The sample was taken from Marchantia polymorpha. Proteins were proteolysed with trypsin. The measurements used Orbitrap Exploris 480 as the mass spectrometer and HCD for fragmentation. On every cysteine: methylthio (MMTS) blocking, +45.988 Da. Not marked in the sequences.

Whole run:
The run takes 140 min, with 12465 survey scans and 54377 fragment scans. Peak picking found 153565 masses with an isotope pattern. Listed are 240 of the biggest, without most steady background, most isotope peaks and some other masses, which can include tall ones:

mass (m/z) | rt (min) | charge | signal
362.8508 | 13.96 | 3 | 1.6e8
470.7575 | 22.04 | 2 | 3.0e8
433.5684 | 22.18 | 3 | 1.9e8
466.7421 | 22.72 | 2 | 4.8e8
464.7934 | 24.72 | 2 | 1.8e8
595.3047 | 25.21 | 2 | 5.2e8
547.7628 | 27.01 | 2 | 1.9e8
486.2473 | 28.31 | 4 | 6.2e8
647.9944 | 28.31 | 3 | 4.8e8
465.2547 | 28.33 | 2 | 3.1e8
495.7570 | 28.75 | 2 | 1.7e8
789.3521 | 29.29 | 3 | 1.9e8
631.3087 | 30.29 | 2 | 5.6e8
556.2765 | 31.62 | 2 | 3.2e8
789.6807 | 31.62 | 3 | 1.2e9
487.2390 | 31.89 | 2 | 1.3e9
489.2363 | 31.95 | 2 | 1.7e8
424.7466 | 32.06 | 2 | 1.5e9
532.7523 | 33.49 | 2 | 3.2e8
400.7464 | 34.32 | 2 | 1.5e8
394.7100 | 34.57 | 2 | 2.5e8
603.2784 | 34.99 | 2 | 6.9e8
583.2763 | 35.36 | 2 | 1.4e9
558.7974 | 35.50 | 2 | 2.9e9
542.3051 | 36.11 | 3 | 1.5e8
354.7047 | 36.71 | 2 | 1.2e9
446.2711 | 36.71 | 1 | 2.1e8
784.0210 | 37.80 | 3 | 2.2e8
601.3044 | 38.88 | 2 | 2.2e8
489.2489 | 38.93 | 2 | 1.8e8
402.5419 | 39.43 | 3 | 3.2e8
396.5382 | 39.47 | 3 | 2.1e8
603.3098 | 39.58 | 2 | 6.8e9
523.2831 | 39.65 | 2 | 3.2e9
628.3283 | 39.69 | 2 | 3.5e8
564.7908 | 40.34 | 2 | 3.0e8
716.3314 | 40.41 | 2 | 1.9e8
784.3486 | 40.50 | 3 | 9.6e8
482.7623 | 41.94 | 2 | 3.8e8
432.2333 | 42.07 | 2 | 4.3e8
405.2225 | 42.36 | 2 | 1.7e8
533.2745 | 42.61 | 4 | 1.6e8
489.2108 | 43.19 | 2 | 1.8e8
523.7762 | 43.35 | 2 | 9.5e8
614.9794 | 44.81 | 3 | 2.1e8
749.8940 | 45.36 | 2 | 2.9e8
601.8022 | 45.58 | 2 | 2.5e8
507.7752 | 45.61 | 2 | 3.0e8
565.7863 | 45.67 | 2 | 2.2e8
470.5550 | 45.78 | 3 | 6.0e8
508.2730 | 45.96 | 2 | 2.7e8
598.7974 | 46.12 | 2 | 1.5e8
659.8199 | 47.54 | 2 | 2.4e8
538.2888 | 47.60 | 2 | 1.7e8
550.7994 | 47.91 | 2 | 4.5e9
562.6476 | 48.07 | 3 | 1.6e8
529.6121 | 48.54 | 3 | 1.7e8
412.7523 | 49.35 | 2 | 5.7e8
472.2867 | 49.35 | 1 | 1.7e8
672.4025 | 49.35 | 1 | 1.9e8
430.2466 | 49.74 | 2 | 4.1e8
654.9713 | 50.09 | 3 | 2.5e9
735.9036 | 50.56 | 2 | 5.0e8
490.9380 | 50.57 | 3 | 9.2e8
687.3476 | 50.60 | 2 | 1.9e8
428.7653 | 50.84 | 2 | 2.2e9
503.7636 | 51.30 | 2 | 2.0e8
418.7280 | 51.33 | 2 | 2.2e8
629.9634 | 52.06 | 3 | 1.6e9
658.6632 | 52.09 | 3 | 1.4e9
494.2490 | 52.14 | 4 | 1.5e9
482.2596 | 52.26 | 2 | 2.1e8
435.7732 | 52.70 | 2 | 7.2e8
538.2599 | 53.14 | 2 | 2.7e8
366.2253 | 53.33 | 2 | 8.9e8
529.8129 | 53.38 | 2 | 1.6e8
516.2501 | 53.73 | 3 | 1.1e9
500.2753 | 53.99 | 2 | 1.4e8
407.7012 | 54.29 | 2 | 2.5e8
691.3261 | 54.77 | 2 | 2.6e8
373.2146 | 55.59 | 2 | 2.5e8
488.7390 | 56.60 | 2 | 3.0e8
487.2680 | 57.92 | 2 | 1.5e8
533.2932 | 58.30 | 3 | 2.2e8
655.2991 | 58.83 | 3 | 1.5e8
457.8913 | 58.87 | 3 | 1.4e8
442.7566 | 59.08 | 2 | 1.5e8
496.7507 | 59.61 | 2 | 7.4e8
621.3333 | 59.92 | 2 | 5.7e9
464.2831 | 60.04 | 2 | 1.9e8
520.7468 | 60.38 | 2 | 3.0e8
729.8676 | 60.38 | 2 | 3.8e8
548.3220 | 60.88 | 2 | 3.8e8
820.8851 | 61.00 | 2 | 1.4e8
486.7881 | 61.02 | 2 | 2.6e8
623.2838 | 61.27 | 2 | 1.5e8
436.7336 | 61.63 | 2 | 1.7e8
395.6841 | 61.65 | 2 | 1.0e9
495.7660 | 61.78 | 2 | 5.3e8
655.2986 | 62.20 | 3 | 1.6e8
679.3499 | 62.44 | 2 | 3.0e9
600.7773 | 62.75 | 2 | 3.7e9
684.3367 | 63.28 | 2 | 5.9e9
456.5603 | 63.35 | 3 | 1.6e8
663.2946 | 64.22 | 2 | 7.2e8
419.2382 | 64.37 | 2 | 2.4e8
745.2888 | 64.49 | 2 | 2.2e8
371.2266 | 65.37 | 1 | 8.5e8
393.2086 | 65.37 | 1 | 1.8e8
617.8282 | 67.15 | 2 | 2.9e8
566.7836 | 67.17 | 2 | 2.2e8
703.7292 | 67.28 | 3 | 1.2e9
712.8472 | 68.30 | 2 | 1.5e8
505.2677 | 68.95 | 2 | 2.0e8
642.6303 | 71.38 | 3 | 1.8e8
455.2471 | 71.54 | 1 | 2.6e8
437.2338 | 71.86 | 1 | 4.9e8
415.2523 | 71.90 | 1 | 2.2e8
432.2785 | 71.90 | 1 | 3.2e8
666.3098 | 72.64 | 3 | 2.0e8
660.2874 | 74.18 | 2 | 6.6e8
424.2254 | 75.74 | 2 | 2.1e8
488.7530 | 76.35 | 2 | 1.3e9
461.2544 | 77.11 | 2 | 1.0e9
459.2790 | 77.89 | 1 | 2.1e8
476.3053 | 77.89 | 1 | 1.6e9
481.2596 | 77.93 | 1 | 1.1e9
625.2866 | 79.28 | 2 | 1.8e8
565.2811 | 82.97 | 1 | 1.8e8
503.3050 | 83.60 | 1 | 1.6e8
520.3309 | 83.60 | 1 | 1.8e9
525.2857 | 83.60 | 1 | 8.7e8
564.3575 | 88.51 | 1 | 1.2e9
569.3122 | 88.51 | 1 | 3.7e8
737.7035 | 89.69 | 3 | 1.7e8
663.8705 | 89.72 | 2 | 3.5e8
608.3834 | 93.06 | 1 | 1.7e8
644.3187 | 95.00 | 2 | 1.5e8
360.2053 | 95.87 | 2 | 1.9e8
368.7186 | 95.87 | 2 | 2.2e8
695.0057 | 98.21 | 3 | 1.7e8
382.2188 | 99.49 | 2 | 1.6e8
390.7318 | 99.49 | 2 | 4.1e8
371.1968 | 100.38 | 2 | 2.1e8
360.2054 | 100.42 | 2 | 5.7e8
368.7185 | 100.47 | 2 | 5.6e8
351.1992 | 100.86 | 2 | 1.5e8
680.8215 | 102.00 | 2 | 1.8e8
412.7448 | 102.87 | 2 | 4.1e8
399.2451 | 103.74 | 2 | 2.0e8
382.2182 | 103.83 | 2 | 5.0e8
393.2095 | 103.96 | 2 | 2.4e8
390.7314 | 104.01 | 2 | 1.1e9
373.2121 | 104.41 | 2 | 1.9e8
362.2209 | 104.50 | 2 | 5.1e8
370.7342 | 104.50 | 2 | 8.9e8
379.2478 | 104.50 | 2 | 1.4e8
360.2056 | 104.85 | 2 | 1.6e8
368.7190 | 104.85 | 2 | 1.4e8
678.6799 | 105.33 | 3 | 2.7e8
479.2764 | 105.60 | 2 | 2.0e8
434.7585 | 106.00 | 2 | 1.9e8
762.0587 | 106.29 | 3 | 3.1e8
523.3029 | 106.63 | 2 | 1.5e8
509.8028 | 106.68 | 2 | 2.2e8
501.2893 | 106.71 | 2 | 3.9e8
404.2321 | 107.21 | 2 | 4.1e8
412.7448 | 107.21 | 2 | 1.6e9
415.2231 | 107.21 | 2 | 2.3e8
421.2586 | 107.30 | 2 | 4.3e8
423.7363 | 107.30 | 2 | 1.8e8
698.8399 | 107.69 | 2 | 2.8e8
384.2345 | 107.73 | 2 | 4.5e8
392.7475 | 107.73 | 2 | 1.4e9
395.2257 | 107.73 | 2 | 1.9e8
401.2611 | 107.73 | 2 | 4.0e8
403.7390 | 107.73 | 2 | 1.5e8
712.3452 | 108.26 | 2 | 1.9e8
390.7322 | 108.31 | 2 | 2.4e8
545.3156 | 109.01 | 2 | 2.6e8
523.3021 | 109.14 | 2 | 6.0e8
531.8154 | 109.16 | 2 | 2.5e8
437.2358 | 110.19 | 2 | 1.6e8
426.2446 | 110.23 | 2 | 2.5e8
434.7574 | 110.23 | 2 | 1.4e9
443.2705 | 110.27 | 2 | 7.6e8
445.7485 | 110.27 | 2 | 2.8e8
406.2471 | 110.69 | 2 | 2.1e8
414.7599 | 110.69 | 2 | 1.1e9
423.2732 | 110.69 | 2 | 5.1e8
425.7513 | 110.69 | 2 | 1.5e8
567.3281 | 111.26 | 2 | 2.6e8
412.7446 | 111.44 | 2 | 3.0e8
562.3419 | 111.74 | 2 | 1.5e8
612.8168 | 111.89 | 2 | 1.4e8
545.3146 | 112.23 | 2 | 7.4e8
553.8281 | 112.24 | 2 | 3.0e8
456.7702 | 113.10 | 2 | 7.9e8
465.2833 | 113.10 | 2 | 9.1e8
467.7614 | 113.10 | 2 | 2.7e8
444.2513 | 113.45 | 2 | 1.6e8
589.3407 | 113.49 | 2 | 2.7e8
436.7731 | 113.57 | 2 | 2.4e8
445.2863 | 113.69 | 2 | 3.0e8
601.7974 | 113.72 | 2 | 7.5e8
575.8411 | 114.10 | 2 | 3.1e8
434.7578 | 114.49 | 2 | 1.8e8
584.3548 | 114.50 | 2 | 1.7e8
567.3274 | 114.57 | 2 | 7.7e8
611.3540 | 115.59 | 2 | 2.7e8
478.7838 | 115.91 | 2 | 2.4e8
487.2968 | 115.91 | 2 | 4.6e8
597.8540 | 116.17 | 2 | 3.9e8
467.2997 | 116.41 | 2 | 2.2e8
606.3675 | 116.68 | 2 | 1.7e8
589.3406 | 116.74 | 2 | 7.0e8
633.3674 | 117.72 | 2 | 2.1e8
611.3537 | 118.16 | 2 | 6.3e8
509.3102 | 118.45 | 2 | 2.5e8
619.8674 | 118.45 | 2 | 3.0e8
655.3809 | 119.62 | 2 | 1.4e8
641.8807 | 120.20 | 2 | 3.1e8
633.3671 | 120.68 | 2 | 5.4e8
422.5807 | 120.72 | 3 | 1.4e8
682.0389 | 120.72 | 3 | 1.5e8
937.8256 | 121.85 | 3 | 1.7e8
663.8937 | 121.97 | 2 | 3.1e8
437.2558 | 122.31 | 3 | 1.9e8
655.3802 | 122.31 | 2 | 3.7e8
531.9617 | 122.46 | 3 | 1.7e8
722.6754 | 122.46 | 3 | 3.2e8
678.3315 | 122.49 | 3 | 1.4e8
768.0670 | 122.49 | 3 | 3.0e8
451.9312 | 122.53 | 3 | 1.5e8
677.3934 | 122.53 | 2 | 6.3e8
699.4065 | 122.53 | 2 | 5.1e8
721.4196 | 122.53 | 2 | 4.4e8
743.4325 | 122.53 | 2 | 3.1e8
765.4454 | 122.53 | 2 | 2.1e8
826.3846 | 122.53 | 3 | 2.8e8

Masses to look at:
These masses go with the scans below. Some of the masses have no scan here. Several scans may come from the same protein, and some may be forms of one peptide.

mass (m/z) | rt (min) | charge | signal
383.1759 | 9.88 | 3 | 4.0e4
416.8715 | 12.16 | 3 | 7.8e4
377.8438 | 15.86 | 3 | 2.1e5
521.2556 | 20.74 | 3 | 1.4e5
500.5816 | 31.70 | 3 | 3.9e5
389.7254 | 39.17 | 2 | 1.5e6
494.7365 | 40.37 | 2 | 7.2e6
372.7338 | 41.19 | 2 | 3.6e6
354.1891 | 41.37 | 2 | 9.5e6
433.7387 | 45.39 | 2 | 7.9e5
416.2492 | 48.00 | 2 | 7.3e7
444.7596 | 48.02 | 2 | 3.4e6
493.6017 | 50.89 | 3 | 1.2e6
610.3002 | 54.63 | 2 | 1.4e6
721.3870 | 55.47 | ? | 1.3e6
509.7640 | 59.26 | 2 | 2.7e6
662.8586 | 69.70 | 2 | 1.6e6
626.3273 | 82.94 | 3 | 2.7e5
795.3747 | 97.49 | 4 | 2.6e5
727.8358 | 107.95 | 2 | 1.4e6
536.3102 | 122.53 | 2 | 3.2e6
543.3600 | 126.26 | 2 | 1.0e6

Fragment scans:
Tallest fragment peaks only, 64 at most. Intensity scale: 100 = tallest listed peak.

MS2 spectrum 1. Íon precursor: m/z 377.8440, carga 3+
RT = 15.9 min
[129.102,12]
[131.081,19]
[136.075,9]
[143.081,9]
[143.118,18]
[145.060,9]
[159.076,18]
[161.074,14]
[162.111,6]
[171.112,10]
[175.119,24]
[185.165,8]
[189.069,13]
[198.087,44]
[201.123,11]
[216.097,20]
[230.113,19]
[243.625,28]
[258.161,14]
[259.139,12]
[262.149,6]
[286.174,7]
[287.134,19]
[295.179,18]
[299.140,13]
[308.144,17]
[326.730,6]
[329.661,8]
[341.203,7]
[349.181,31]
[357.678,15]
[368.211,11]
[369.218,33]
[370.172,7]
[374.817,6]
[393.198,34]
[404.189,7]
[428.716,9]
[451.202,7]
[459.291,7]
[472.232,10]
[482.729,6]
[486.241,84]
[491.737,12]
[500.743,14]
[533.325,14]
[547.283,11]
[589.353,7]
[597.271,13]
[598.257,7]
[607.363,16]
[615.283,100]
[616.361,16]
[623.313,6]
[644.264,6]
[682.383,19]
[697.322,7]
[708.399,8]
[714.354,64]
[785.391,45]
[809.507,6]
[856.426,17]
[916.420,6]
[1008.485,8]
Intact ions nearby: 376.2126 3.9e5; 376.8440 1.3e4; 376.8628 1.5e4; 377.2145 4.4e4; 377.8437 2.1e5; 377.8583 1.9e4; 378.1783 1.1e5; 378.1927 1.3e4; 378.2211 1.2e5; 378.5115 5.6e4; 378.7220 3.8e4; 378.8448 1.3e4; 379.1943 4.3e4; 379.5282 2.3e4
Leading candidate: MGSAAVEHSSR
Assignment confidence: 0.99
Source protein: Uncharacterized protein (Mp_1g28850, A0AAF6AVC8)
Marked peaks: 615.283 = y5; 486.241 = y4; 714.354 = y6; 785.391 = y7; 198.087 = int GSA-H2O; 393.198 = y7++; 349.181 = y3; 243.625 = y4++; 175.119 = y1; 216.097 = int GSA; 287.134 = int GSAA; 131.081 = int SA-CO; 230.113 = int SAA; 159.076 = int SA; 143.118 = int AV-CO; 856.426 = y8; 308.144 = y5++; 357.678 = y6++; 500.743 = y10++; 161.074 = a2; 189.069 = b2; 597.271 = y5-H2O; 299.140 = y5-H2O++; 491.737 = y10-H2O++; 472.232 = y9++; 171.112 = int AV; 145.060 = int GS; 428.716 = y8++; 143.081 = int AA; 697.322 = y6-NH3; 598.257 = y5-NH3; 262.149 = y2

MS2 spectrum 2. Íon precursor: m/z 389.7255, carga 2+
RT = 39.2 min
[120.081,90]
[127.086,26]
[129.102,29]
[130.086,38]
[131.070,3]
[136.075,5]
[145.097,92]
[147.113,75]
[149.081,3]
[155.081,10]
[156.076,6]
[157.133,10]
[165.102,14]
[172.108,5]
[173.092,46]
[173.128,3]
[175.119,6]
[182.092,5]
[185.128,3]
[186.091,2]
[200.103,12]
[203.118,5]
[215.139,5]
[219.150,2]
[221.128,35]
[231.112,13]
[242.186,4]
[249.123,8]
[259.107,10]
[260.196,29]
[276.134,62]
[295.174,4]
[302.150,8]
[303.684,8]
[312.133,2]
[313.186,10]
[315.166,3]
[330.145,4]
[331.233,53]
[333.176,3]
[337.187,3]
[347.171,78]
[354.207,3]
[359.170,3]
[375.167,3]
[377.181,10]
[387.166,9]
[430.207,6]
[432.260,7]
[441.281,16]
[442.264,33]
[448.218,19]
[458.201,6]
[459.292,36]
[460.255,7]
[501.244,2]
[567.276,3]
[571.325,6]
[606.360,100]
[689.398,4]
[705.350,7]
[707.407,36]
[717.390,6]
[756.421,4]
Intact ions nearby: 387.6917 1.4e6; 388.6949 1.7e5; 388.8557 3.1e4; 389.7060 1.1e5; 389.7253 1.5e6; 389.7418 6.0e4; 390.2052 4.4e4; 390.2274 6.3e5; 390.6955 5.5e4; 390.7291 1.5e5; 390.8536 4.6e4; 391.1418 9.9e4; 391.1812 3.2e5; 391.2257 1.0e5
Leading candidate: ATFQAIK
Assignment confidence: 0.99
Source protein: SET domain-containing protein (Mp_3g16330, A0AAF6B1F3)
Marked peaks: 606.360 = y5; 145.097 = a2; 120.081 = imm(F); 347.171 = int FQA; 147.113 = y1; 276.134 = int FQ; 331.233 = y3; 173.092 = b2; 130.086 = y1-NH3; 707.407 = y6; 459.292 = y4; 221.128 = int TF-CO; 442.264 = y4-NH3; 260.196 = y2; 129.102 = y1-H2O; 448.218 = b4; 441.281 = y4-H2O; 231.112 = int TF-H2O; 200.103 = int QA; 377.181 = int TFQ; 313.186 = int QAI; 155.081 = b2-H2O; 157.133 = int AI-CO; 249.123 = int TF; 302.150 = b3-H2O; 303.684 = y5++; 460.255 = int FQAI; 430.207 = b4-H2O; 172.108 = int QA-CO; 295.174 = y5-NH3++; 689.398 = y6-H2O; 242.186 = y2-H2O; 354.207 = y6++; 185.128 = int AI; 359.170 = int TFQ-H2O; 501.244 = b5-H2O

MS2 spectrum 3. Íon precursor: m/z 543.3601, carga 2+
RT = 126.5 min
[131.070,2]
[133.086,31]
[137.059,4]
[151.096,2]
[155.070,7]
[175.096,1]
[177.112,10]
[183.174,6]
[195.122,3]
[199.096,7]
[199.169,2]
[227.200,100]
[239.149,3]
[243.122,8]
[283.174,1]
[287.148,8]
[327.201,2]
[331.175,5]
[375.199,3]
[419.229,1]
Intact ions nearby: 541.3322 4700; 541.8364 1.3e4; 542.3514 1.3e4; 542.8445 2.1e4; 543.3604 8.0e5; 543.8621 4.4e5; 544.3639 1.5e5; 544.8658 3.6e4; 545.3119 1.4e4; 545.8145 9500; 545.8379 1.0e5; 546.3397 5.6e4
Leading candidate: none found

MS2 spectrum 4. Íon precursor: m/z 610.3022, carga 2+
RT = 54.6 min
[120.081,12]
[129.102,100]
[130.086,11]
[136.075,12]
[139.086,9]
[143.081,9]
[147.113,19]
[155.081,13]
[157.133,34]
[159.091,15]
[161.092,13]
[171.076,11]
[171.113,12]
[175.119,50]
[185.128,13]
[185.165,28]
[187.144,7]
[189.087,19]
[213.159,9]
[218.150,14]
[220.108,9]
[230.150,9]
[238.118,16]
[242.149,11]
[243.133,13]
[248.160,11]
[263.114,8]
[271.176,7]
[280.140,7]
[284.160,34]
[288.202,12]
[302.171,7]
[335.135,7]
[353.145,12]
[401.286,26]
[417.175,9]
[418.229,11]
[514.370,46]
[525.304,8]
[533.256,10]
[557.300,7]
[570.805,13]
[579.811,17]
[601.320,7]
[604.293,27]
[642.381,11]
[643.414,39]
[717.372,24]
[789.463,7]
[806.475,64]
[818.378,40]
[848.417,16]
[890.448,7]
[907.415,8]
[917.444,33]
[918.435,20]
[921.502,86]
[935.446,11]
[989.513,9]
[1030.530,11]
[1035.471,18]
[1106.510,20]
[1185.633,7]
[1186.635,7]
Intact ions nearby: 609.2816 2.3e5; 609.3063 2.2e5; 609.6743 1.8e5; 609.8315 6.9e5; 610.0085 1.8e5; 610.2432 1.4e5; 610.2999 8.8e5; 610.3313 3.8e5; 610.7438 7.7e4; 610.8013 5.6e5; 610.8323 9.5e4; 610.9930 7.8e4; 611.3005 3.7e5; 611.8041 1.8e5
Leading candidate: IGNSMIADAEAK
Assignment confidence: 0.99
Source protein: Cysteine synthase (AXG93_4510s1100, A0A176WGR1)
Marked peaks: 129.102 = y1-H2O; 917.444 = y9-H2O; 604.293 = y6; 717.372 = y7; 1106.510 = y11; 147.113 = y1; 848.417 = y8; 218.150 = y2; 171.113 = b2; 130.086 = y1-NH3; 418.229 = y4; 935.446 = y9; 533.256 = y5

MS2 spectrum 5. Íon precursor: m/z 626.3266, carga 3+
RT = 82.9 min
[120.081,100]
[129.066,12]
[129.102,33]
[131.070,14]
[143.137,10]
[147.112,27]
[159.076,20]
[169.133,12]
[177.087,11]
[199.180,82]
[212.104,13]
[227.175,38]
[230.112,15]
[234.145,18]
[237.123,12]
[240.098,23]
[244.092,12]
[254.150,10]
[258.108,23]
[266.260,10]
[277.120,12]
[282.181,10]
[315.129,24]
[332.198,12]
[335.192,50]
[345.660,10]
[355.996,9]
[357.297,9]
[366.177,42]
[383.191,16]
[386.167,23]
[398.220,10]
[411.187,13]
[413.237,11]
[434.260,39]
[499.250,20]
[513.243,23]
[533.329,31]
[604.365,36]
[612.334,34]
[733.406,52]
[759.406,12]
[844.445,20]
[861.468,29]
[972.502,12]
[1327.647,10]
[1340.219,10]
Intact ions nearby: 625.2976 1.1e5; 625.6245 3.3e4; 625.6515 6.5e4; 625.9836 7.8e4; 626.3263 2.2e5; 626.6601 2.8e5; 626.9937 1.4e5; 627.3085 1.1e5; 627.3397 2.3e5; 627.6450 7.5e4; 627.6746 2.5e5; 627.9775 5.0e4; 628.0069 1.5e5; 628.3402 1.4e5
Leading candidate: LLADQAFEQQEAVVTSK
Assignment confidence: 0.99
Source protein: SET domain-containing protein (Mp_3g16330, A0AAF6B1F3)
Marked peaks: 120.081 = imm(F); 199.180 = a2; 733.406 = y7; 335.192 = y3; 434.260 = y4; 227.175 = b2; 604.365 = y6; 612.334 = b6; 129.102 = y1-H2O; 533.329 = y5; 861.468 = y8; 147.112 = y1; 315.129 = int ADQ; 386.167 = int EQQ; 258.108 = int EQ; 240.098 = int EQ-H2O; 844.445 = y8-NH3; 234.145 = y2; 230.112 = int EQ-CO; 972.502 = y9-NH3; 244.092 = int DQ; 759.406 = b7; 277.120 = int FE; 413.237 = b4

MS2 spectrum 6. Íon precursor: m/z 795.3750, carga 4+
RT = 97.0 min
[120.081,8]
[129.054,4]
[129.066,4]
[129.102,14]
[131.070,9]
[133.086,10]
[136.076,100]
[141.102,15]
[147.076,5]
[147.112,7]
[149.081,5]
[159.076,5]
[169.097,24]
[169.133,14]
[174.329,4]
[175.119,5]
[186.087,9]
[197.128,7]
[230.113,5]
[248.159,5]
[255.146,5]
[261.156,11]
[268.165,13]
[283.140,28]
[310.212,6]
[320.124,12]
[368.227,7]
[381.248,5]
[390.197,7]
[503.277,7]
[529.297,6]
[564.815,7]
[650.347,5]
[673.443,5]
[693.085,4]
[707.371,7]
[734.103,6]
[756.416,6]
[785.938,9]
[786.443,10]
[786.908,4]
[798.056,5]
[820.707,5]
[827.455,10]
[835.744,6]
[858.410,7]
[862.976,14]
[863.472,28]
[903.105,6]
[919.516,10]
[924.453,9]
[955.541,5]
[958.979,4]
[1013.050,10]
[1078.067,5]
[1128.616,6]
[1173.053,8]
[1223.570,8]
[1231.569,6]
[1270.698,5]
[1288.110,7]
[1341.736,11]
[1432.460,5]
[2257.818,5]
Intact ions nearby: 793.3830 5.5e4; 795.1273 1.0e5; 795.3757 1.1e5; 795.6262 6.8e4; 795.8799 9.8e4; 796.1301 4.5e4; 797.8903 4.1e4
Leading candidate: none found

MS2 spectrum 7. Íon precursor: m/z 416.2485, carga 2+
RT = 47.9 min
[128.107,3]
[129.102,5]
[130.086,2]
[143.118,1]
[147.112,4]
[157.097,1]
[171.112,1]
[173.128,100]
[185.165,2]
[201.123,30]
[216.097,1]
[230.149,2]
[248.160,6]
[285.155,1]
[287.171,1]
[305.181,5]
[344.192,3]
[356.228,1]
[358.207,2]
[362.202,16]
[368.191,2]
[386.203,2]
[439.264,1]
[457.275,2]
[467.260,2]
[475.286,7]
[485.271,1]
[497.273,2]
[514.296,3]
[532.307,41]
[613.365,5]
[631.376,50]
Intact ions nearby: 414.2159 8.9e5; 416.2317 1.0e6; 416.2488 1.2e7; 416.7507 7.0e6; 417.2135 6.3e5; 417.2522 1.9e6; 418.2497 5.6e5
Leading candidate: SLVGLGGTK
Assignment confidence: 0.99
Source protein: Keratin, type II cytoskeletal 2 epidermal (KRT2, P35908, Homo sapiens) (or a close relative), a common contaminant
Marked peaks: 173.128 = a2; 631.376 = y7; 532.307 = y6; 201.123 = b2; 362.202 = y4; 475.286 = y5; 248.160 = y2; 305.181 = y3; 613.365 = y7-H2O; 129.102 = y1-H2O; 147.112 = y1; 514.296 = y6-H2O; 344.192 = y4-H2O; 230.149 = y2-H2O; 457.275 = y5-H2O; 130.086 = y1-NH3; 216.097 = int GGT; 287.171 = y3-H2O; 143.118 = int GL-CO; 157.097 = int VG; 285.155 = int GLGG; 171.112 = int GL

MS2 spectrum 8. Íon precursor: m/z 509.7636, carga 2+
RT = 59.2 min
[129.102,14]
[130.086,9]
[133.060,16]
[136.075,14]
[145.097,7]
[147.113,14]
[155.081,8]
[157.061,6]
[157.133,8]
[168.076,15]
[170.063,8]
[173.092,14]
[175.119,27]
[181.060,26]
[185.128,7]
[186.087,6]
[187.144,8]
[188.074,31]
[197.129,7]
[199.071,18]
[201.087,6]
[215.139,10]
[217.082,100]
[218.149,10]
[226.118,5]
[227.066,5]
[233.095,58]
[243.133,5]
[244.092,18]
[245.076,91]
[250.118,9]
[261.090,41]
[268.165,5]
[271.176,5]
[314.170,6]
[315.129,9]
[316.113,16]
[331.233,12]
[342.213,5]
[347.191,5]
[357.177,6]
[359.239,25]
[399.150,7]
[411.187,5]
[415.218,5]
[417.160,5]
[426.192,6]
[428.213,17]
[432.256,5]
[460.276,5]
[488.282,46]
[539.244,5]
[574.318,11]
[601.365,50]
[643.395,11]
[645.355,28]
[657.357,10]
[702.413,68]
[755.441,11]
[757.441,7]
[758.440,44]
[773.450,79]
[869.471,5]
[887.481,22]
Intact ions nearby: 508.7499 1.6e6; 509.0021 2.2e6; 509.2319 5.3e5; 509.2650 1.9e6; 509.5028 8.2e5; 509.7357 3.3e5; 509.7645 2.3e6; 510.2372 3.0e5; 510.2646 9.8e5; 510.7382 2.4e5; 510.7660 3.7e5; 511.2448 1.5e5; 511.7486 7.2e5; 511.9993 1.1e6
Leading candidate: MELANELAK
Assignment confidence: 0.99
Source protein: SET domain-containing protein (Mp_3g16330, A0AAF6B1F3)
Marked peaks: 233.095 = a2; 758.440 = y7; 261.090 = b2; 645.355 = y6; 887.481 = y8; 428.213 = int ELAN; 129.102 = y1-H2O; 147.113 = y1; 331.233 = y3; 574.318 = y5; 218.149 = y2; 315.129 = int ANE; 130.086 = y1-NH3; 357.177 = int NEL; 314.170 = int ELA; 460.276 = y4; 869.471 = y8-H2O
Probably co-isolated: DEATLEAIR, charge 2, m/z 509.26; its peaks: 175.119 = y1; 245.076 = b2; 316.113 = b3; 359.239 = y3; 417.160 = b4; 488.282 = y4; 601.365 = y5; 702.413 = y6; 773.450 = y7

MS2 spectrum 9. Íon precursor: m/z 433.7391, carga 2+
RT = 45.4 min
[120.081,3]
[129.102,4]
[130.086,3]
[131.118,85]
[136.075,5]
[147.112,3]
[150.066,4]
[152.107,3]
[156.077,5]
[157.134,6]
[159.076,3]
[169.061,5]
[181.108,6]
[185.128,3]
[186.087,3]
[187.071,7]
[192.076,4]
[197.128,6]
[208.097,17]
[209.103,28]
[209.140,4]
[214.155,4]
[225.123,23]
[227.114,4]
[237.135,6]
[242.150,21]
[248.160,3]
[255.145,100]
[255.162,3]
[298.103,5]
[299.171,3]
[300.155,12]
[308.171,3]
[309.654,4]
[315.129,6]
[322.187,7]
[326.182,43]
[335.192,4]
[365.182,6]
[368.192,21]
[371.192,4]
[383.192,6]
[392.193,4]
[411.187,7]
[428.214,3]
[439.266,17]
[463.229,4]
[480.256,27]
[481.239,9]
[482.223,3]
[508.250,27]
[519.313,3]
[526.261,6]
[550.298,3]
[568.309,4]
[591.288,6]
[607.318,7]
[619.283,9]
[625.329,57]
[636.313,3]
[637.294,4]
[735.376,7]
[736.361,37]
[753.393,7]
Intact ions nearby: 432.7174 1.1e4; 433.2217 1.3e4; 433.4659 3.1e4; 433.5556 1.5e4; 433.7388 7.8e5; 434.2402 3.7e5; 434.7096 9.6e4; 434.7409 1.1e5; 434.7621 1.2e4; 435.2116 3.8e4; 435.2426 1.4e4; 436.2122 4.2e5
Leading candidate: LQGEIAHV
Assignment confidence: 0.99
Source protein: Keratin, type II cytoskeletal 2 epidermal (KRT2, P35908, Homo sapiens) (or a close relative), a common contaminant
Marked peaks: 255.145 = y2; 625.329 = y6; 326.182 = y3; 736.361 = y7-NH3; 209.103 = int AH; 225.123 = b2-NH3; 368.192 = y7-H2O++; 242.150 = b2; 439.266 = y4; 300.155 = int GEI; 607.318 = y6-H2O; 753.393 = y7; 322.187 = int IAH; 411.187 = b4-NH3; 735.376 = y7-H2O; 187.071 = int GE; 237.135 = y2-H2O; 181.108 = int AH-CO; 157.134 = int IA-CO; 315.129 = int QGE; 169.061 = int GE-H2O; 214.155 = a2; 568.309 = y5; 371.192 = int GEIA; 185.128 = int IA; 159.076 = int GE-CO; 299.171 = b3; 186.087 = int QG; 428.214 = b4; 308.171 = y3-H2O; 550.298 = y5-H2O

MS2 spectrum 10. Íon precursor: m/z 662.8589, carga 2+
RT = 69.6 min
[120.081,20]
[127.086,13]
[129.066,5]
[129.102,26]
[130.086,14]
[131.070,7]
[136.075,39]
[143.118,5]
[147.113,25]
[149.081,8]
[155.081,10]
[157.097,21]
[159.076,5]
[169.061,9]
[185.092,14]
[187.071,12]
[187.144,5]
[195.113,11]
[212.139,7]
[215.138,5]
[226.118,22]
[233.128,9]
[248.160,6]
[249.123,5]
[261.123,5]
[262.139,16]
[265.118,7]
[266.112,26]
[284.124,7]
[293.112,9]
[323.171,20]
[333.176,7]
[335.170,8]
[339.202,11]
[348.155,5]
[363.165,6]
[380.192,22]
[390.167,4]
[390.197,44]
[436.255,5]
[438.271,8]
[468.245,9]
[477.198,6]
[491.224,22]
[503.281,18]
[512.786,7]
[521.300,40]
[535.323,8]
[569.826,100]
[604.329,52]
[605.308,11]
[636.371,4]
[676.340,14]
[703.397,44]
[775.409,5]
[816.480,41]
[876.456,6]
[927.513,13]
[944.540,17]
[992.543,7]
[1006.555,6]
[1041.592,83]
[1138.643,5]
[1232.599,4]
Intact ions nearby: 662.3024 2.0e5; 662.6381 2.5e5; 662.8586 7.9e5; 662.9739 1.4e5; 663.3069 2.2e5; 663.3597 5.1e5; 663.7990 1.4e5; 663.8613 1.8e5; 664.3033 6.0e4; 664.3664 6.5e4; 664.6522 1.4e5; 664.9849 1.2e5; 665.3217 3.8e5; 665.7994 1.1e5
Leading candidate: EGPPQLVTIGADK
Assignment confidence: 0.99
Source protein: Uncharacterized protein (AXG93_4324s1290, A0A176W1P3)
Marked peaks: 569.826 = y11++; 1041.592 = y10; 604.329 = y6; 390.197 = y4; 703.397 = y7; 816.480 = y8; 521.300 = y10++; 129.102 = y1-H2O; 266.112 = b3-H2O; 147.113 = y1; 491.224 = b5-H2O; 380.192 = int GPPQ; 226.118 = int PQ; 323.171 = int PPQ; 503.281 = y5; 944.540 = y9; 262.139 = y2; 130.086 = y1-NH3; 127.086 = int GP-CO; 927.513 = y9-NH3; 187.071 = b2; 339.202 = int PQL; 195.113 = int PP; 155.081 = int GP; 169.061 = b2-H2O; 438.271 = int PQLV; 535.323 = int PPQLV; 284.124 = b3; 992.543 = b10; 512.786 = y10-NH3++; 333.176 = y3; 363.165 = b4-H2O; 215.138 = int TI; 436.255 = int PPQL; 129.066 = int GA; 1138.643 = y11; 159.076 = a2; 187.144 = int TI-CO; 636.371 = int PPQLVT

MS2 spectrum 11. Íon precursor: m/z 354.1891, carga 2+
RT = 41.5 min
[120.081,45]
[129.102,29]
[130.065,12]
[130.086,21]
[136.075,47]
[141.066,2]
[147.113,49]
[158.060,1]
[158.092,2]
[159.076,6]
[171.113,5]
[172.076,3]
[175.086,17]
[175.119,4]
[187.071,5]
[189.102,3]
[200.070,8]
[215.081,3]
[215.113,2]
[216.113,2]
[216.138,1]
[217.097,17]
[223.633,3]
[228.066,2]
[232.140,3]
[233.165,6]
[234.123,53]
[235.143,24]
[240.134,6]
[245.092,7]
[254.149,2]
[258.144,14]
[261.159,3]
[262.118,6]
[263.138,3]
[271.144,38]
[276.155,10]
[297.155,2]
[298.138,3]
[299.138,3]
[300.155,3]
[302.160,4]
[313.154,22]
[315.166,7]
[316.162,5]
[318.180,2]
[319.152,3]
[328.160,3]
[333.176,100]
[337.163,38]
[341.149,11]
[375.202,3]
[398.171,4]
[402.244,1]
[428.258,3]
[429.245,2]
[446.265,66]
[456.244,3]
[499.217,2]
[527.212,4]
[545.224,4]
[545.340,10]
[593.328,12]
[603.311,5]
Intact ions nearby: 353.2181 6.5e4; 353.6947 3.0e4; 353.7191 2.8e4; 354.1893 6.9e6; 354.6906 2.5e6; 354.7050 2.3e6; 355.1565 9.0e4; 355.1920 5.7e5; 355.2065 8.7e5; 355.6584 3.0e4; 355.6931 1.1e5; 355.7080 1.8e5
Leading candidate: unassigned

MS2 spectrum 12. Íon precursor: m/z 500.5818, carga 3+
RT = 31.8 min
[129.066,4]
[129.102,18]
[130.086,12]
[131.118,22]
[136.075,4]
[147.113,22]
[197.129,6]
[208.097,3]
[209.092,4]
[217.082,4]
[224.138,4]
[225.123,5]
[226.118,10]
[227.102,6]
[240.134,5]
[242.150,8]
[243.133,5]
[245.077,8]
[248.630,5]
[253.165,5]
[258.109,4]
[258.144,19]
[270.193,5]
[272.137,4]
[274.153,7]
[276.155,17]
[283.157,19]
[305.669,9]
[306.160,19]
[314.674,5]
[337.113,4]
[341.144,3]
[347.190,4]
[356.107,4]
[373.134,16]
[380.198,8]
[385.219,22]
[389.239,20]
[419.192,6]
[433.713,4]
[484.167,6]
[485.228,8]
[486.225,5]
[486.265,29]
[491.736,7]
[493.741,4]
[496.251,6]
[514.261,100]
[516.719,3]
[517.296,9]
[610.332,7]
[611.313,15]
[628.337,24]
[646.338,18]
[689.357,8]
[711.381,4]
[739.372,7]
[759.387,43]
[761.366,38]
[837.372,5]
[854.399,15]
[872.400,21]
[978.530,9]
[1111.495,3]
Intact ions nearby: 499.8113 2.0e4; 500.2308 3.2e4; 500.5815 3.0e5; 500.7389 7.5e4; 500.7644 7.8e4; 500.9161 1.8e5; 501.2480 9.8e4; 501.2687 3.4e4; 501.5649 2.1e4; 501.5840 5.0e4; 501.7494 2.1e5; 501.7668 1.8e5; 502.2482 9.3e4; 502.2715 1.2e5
Leading candidate: LRDEPQDEQIEK
Assignment confidence: 0.99
Source protein: SMP domain-containing protein (AXG93_4010s1020, A0A176VJZ6)
Marked peaks: 514.261 = b4; 761.366 = y6; 486.265 = a4; 147.113 = y1; 385.219 = b3; 872.400 = y7-NH3; 389.239 = y3; 306.160 = b5++; 258.144 = y2-H2O; 646.338 = y5; 129.102 = y1-H2O; 276.155 = y2; 373.134 = int QDE; 611.313 = b5; 854.399 = b7; 130.086 = y1-NH3; 226.118 = int PQ; 517.296 = y4; 242.150 = int QI; 485.228 = y8-NH3++; 245.077 = int DE; 739.372 = b6; 496.251 = b4-H2O; 227.102 = int EP; 419.192 = b7-NH3++; 253.165 = b2-NH3; 248.630 = b4-H2O++; 837.372 = b7-NH3; 270.193 = b2; 243.133 = int IE; 225.123 = int IE-H2O; 493.741 = y8++; 217.082 = int DE-CO; 258.109 = int EQ; 711.381 = a6; 209.092 = int EP-H2O; 272.137 = int RD; 1111.495 = b9; 341.144 = int PQD

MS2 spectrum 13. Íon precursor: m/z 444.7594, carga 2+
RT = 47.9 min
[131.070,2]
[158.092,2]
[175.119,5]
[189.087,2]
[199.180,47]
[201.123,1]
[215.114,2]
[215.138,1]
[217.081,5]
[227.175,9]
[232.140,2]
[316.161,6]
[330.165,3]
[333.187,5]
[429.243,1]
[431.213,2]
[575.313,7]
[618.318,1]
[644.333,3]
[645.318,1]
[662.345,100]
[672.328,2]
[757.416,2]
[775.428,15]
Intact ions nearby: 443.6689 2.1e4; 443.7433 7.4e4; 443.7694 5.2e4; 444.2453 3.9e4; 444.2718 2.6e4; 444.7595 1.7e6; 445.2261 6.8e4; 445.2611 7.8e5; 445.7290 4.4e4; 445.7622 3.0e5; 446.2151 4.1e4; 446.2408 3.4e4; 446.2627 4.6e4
Leading candidate: IISEITGR
Assignment confidence: 0.99
Source protein: ATP-dependent Clp protease proteolytic subunit (AXG93_154s1140, A0A176VID4)
Marked peaks: 662.345 = y6; 199.180 = a2; 775.428 = y7; 227.175 = b2; 575.313 = y5; 316.161 = y3-NH3; 175.119 = y1; 217.081 = int SE; 333.187 = y3; 330.165 = int ISE; 644.333 = y6-H2O; 158.092 = y1-NH3; 189.087 = int SE-CO; 215.114 = y2-NH3; 431.213 = int SEIT; 232.140 = y2; 757.416 = y7-H2O; 645.318 = y6-NH3; 429.243 = y4-NH3; 201.123 = int IS; 215.138 = int IT

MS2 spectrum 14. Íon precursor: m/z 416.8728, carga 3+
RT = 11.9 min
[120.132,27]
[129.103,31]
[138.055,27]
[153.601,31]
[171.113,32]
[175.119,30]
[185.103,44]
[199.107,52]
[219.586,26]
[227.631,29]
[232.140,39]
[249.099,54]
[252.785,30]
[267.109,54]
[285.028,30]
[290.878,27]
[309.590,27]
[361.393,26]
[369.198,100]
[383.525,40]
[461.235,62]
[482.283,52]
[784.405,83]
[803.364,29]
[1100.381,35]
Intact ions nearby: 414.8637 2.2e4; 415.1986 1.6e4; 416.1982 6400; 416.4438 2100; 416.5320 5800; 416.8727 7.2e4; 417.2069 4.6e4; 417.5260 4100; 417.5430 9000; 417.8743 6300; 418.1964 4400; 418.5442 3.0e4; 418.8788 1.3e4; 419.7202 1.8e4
Leading candidate: TPEHNTSLHGR
Assignment confidence: 0.99
Source protein: Uncharacterized protein (Mp_1g28850, A0AAF6AVC8)
Marked peaks: 369.198 = y3; 784.405 = y7; 461.235 = y8++; 249.099 = int EH-H2O; 267.109 = int EH; 482.283 = y4; 199.107 = b2; 185.103 = y3++; 232.140 = y2; 171.113 = a2; 175.119 = y1

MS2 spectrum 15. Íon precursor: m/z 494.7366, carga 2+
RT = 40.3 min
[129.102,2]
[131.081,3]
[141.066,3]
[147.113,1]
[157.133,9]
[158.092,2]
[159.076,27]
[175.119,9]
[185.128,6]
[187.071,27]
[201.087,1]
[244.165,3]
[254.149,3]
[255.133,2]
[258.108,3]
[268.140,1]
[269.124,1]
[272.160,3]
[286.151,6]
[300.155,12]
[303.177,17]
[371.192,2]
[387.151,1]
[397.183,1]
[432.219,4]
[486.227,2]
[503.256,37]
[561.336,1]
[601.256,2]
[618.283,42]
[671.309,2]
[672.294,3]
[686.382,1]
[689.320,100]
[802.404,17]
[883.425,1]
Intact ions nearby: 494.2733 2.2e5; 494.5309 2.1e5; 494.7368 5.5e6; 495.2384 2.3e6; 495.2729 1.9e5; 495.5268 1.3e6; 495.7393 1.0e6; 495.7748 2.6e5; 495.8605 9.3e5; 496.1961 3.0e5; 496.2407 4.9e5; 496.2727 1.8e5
Leading candidate: DAIADAEQR
Assignment confidence: 0.99
Source protein: Keratin, type II cytoskeletal 2 epidermal (KRT2, P35908, Homo sapiens) (or a close relative), a common contaminant
Marked peaks: 689.320 = y6; 618.283 = y5; 503.256 = y4; 187.071 = b2; 159.076 = a2; 303.177 = y2; 802.404 = y7; 300.155 = b3; 157.133 = int AI-CO; 175.119 = y1; 286.151 = y2-NH3; 185.128 = int AI; 432.219 = y3; 272.160 = a3; 672.294 = y6-NH3; 258.108 = int EQ; 671.309 = y6-H2O; 158.092 = y1-NH3; 601.256 = y5-NH3; 371.192 = b4; 201.087 = int AE; 387.151 = int ADAE

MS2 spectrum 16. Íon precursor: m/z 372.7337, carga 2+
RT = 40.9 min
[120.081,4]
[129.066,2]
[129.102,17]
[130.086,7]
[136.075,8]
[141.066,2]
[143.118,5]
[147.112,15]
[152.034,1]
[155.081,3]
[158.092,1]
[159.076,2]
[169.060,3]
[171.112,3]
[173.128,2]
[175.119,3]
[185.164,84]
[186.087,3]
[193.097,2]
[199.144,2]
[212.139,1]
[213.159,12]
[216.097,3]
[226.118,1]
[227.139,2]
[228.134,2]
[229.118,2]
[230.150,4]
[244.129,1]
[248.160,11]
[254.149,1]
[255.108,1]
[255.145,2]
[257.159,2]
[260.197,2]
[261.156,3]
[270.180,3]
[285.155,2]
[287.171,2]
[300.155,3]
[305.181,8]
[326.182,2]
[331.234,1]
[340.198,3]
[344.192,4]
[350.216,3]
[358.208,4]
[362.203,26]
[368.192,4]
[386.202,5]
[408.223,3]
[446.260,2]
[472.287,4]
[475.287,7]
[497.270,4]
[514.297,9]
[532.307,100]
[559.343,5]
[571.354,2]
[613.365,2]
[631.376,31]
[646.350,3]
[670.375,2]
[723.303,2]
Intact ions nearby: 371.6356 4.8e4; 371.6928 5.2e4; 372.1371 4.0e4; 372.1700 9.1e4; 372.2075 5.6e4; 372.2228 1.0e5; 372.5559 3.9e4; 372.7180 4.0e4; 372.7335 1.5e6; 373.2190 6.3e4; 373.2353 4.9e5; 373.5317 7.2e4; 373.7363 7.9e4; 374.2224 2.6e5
Against scan 7, the neutral mass is about 87.03 Da lighter. The peaks in common include that scan's y1, y2, y3, y4, y5, y6 and y7.
Leading candidate: LVGLGGTK
Assignment confidence: 0.99
Source protein: Keratin, type II cytoskeletal 2 epidermal (KRT2, P35908, Homo sapiens) (or a close relative), a common contaminant
Marked peaks: 532.307 = y6; 185.164 = a2; 631.376 = y7; 362.203 = y4; 129.102 = y1-H2O; 147.112 = y1; 213.159 = b2; 248.160 = y2; 514.297 = y6-H2O; 305.181 = y3; 130.086 = y1-NH3; 475.287 = y5; 143.118 = int GL-CO; 344.192 = y4-H2O; 230.150 = y2-H2O; 171.112 = int GL; 270.180 = b3; 216.097 = int GGT; 613.365 = y7-H2O; 141.066 = int GT-H2O; 228.134 = int GLG; 287.171 = y3-H2O; 159.076 = int GT; 285.155 = int GLGG

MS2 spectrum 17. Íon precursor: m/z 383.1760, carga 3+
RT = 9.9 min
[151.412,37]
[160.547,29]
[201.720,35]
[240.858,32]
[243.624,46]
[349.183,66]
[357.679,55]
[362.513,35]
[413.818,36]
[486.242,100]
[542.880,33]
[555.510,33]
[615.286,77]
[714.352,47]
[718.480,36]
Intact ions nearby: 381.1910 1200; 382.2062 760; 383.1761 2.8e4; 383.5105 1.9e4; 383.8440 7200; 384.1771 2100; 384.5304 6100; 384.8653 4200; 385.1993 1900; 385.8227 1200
Relative to scan 1, this peptide measures about 16.00 Da heavier. Recurring here: that scan's y3, y4, y4++, y5, y6 and y6++.
Leading candidate: M[+15.9949]GSAAVEHSSR
Assignment confidence: 0.90
Source protein: Uncharacterized protein (Mp_1g28850, A0AAF6AVC8)
Marked peaks: 486.242 = y4; 615.286 = y5; 349.183 = y3; 357.679 = y6++; 714.352 = y6; 243.624 = y4++

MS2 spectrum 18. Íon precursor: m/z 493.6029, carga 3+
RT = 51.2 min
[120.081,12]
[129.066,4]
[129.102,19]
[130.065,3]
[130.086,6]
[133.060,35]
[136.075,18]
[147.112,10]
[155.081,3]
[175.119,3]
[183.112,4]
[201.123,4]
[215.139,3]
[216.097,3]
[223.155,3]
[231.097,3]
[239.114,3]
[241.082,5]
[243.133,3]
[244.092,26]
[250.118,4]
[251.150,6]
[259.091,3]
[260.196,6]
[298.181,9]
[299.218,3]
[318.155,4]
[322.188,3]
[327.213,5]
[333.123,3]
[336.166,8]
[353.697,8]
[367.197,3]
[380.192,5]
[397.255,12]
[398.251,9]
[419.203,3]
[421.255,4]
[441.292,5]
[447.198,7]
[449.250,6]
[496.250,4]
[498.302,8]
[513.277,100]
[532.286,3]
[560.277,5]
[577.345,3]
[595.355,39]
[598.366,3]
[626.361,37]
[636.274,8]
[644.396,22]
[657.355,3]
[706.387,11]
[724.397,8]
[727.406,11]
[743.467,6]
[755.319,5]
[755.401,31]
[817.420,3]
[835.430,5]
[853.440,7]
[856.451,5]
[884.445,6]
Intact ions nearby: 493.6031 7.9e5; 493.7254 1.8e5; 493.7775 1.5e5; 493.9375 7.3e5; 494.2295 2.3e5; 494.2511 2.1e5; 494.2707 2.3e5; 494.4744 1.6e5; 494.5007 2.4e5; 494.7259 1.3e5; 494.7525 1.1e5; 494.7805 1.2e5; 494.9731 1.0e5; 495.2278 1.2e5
Leading candidate: RGIADLEEPTHLK
Assignment confidence: 0.99
Source protein: SET domain-containing protein (Mp_3g16330, A0AAF6B1F3)
Marked peaks: 513.277 = b5; 595.355 = y5; 626.361 = b6; 755.401 = b7; 129.102 = y1-H2O; 397.255 = y3; 706.387 = y6-H2O; 727.406 = a7; 147.112 = y1; 298.181 = y5++; 398.251 = b4; 498.302 = y4; 724.397 = y6; 336.166 = int PTH; 353.697 = y6-H2O++; 853.440 = y7; 251.150 = int HL; 130.086 = y1-NH3; 260.196 = y2; 884.445 = b8; 449.250 = int PTHL; 327.213 = b3; 856.451 = a8; 241.082 = int EE-H2O; 835.430 = y7-H2O; 318.155 = int PTH-H2O; 496.250 = b5-NH3; 259.091 = int EE; 239.114 = int TH; 223.155 = int HL-CO; 577.345 = y5-H2O; 215.139 = int LE-CO; 231.097 = int EE-CO; 243.133 = int LE; 598.366 = a6; 299.218 = a3

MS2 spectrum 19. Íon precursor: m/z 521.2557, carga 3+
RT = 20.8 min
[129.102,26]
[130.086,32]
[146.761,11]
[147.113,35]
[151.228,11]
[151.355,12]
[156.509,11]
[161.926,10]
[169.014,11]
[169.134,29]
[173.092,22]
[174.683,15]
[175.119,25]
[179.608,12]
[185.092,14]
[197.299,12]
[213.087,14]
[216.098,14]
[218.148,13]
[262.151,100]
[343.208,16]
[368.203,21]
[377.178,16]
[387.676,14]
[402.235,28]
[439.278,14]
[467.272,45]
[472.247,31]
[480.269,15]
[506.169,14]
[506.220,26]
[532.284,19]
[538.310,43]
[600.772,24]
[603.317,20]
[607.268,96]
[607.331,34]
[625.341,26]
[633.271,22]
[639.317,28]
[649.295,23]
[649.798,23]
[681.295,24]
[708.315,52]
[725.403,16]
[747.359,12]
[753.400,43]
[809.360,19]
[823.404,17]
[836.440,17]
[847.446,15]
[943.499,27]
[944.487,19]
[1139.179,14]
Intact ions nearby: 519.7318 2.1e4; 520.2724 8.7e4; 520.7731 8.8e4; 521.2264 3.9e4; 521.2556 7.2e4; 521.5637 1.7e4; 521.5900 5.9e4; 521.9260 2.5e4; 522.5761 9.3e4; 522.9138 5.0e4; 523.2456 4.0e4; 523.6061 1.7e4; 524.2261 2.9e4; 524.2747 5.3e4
Leading candidate: RPNVASQTTTEDSR
Assignment confidence: 0.99
Source protein: Uncharacterized protein (Mp_1g28850, A0AAF6AVC8)
Marked peaks: 262.151 = y2; 607.268 = y5; 708.315 = y6; 467.272 = b4; 538.310 = b5; 753.400 = b7; 607.331 = b6-H2O; 625.341 = b6; 506.220 = y4; 175.119 = y1; 368.203 = b3; 809.360 = y7; 836.440 = b8-H2O; 725.403 = a7; 377.178 = y3; 216.098 = int SQ; 439.278 = a4

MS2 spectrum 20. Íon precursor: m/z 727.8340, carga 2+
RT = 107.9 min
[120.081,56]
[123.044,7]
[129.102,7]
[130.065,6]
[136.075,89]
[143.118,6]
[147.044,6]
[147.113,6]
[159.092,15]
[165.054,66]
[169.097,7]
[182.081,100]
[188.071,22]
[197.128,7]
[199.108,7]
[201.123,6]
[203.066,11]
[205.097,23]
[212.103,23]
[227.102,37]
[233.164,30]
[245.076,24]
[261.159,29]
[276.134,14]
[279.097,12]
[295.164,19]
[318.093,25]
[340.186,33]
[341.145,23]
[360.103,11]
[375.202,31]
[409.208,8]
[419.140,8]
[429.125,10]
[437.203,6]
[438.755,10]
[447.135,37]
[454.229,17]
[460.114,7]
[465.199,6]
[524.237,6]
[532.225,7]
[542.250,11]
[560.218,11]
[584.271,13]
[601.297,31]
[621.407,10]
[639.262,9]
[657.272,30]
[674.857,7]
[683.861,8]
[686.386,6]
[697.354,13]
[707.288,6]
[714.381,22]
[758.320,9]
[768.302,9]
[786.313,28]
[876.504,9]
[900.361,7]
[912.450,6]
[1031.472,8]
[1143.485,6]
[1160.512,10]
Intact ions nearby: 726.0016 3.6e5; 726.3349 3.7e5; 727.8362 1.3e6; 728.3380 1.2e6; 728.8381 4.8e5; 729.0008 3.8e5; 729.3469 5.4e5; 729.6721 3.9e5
Leading candidate: FLNPEISDDEIY
Assignment confidence: 0.90
Source protein: ATP-dependent Clp protease proteolytic subunit (AXG93_154s1140, A0A176VID4)
Marked peaks: 182.081 = y1; 136.075 = imm(Y); 120.081 = imm(F); 447.135 = int SDDE; 340.186 = int PEI; 375.202 = b3; 601.297 = b5; 657.272 = int PEISDD; 233.164 = a2; 261.159 = b2; 318.093 = int SDD; 341.145 = int NPE; 714.381 = b6; 295.164 = y2; 454.229 = int LNPE; 584.271 = b5-NH3; 697.354 = b6-NH3; 360.103 = int DDE; 1160.512 = b10; 1031.472 = b9; 1143.485 = b10-NH3; 686.386 = a6

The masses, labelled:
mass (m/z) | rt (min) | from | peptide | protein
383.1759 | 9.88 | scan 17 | M[+15.9949]GSAAVEHSSR | Uncharacterized protein (A0AAF6AVC8)
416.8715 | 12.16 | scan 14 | TPEHNTSLHGR | Uncharacterized protein (A0AAF6AVC8)
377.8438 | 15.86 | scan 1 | MGSAAVEHSSR | Uncharacterized protein (A0AAF6AVC8)
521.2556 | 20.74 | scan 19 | RPNVASQTTTEDSR | Uncharacterized protein (A0AAF6AVC8)
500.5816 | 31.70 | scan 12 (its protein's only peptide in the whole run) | LRDEPQDEQIEK | SMP domain-containing protein (A0A176VJZ6) (rests on one peptide)
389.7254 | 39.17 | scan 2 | ATFQAIK | SET domain-containing protein (A0AAF6B1F3)
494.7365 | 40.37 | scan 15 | DAIADAEQR | KRT2 of Homo sapiens (or a close relative), a contaminant
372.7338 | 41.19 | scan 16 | LVGLGGTK | KRT2 of Homo sapiens (or a close relative), a contaminant
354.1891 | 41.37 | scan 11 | unknown | -
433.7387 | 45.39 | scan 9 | LQGEIAHV | KRT2 of Homo sapiens (or a close relative), a contaminant
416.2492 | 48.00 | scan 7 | SLVGLGGTK | KRT2 of Homo sapiens (or a close relative), a contaminant
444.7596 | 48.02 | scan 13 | IISEITGR | ATP-dependent Clp protease proteolytic subunit (A0A176VID4)
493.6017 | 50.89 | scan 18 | RGIADLEEPTHLK | SET domain-containing protein (A0AAF6B1F3)
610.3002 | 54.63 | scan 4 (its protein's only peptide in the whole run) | IGNSMIADAEAK | Cysteine synthase (A0A176WGR1) (rests on one peptide)
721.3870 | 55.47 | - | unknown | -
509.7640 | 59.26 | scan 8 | MELANELAK | SET domain-containing protein (A0AAF6B1F3)
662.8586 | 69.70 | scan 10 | EGPPQLVTIGADK | Uncharacterized protein (A0A176W1P3)
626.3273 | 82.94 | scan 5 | LLADQAFEQQEAVVTSK | SET domain-containing protein (A0AAF6B1F3)
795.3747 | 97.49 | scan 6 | unknown | -
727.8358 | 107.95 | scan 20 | FLNPEISDDEIY | ATP-dependent Clp protease proteolytic subunit (A0A176VID4)
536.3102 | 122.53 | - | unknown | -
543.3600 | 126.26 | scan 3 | unknown | -

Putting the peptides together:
- Scans 1, 14, 17 and 19: 3 peptides of Uncharacterized protein (Mp_1g28850, A0AAF6AVC8). These scans cover residues 658-668, 770-783 and 789-799 of its 1170 residues.
- Scans 2, 5, 8 and 18: 4 peptides of SET domain-containing protein (Mp_3g16330, A0AAF6B1F3). These scans cover residues 51-67, 244-250, 262-270 and 467-479 of its 999 residues.
- Scans 7, 9, 15 and 16: 4 peptides of Keratin, type II cytoskeletal 2 epidermal (KRT2, P35908, Homo sapiens), a common contaminant. These scans cover residues 62-70, 406-413 and 422-430 of its 639 residues.
- Scans 13 and 20: 2 peptides of ATP-dependent Clp protease proteolytic subunit (AXG93_154s1140, A0A176VID4). These scans cover residues 241-248 and 309-320 of its 320 residues.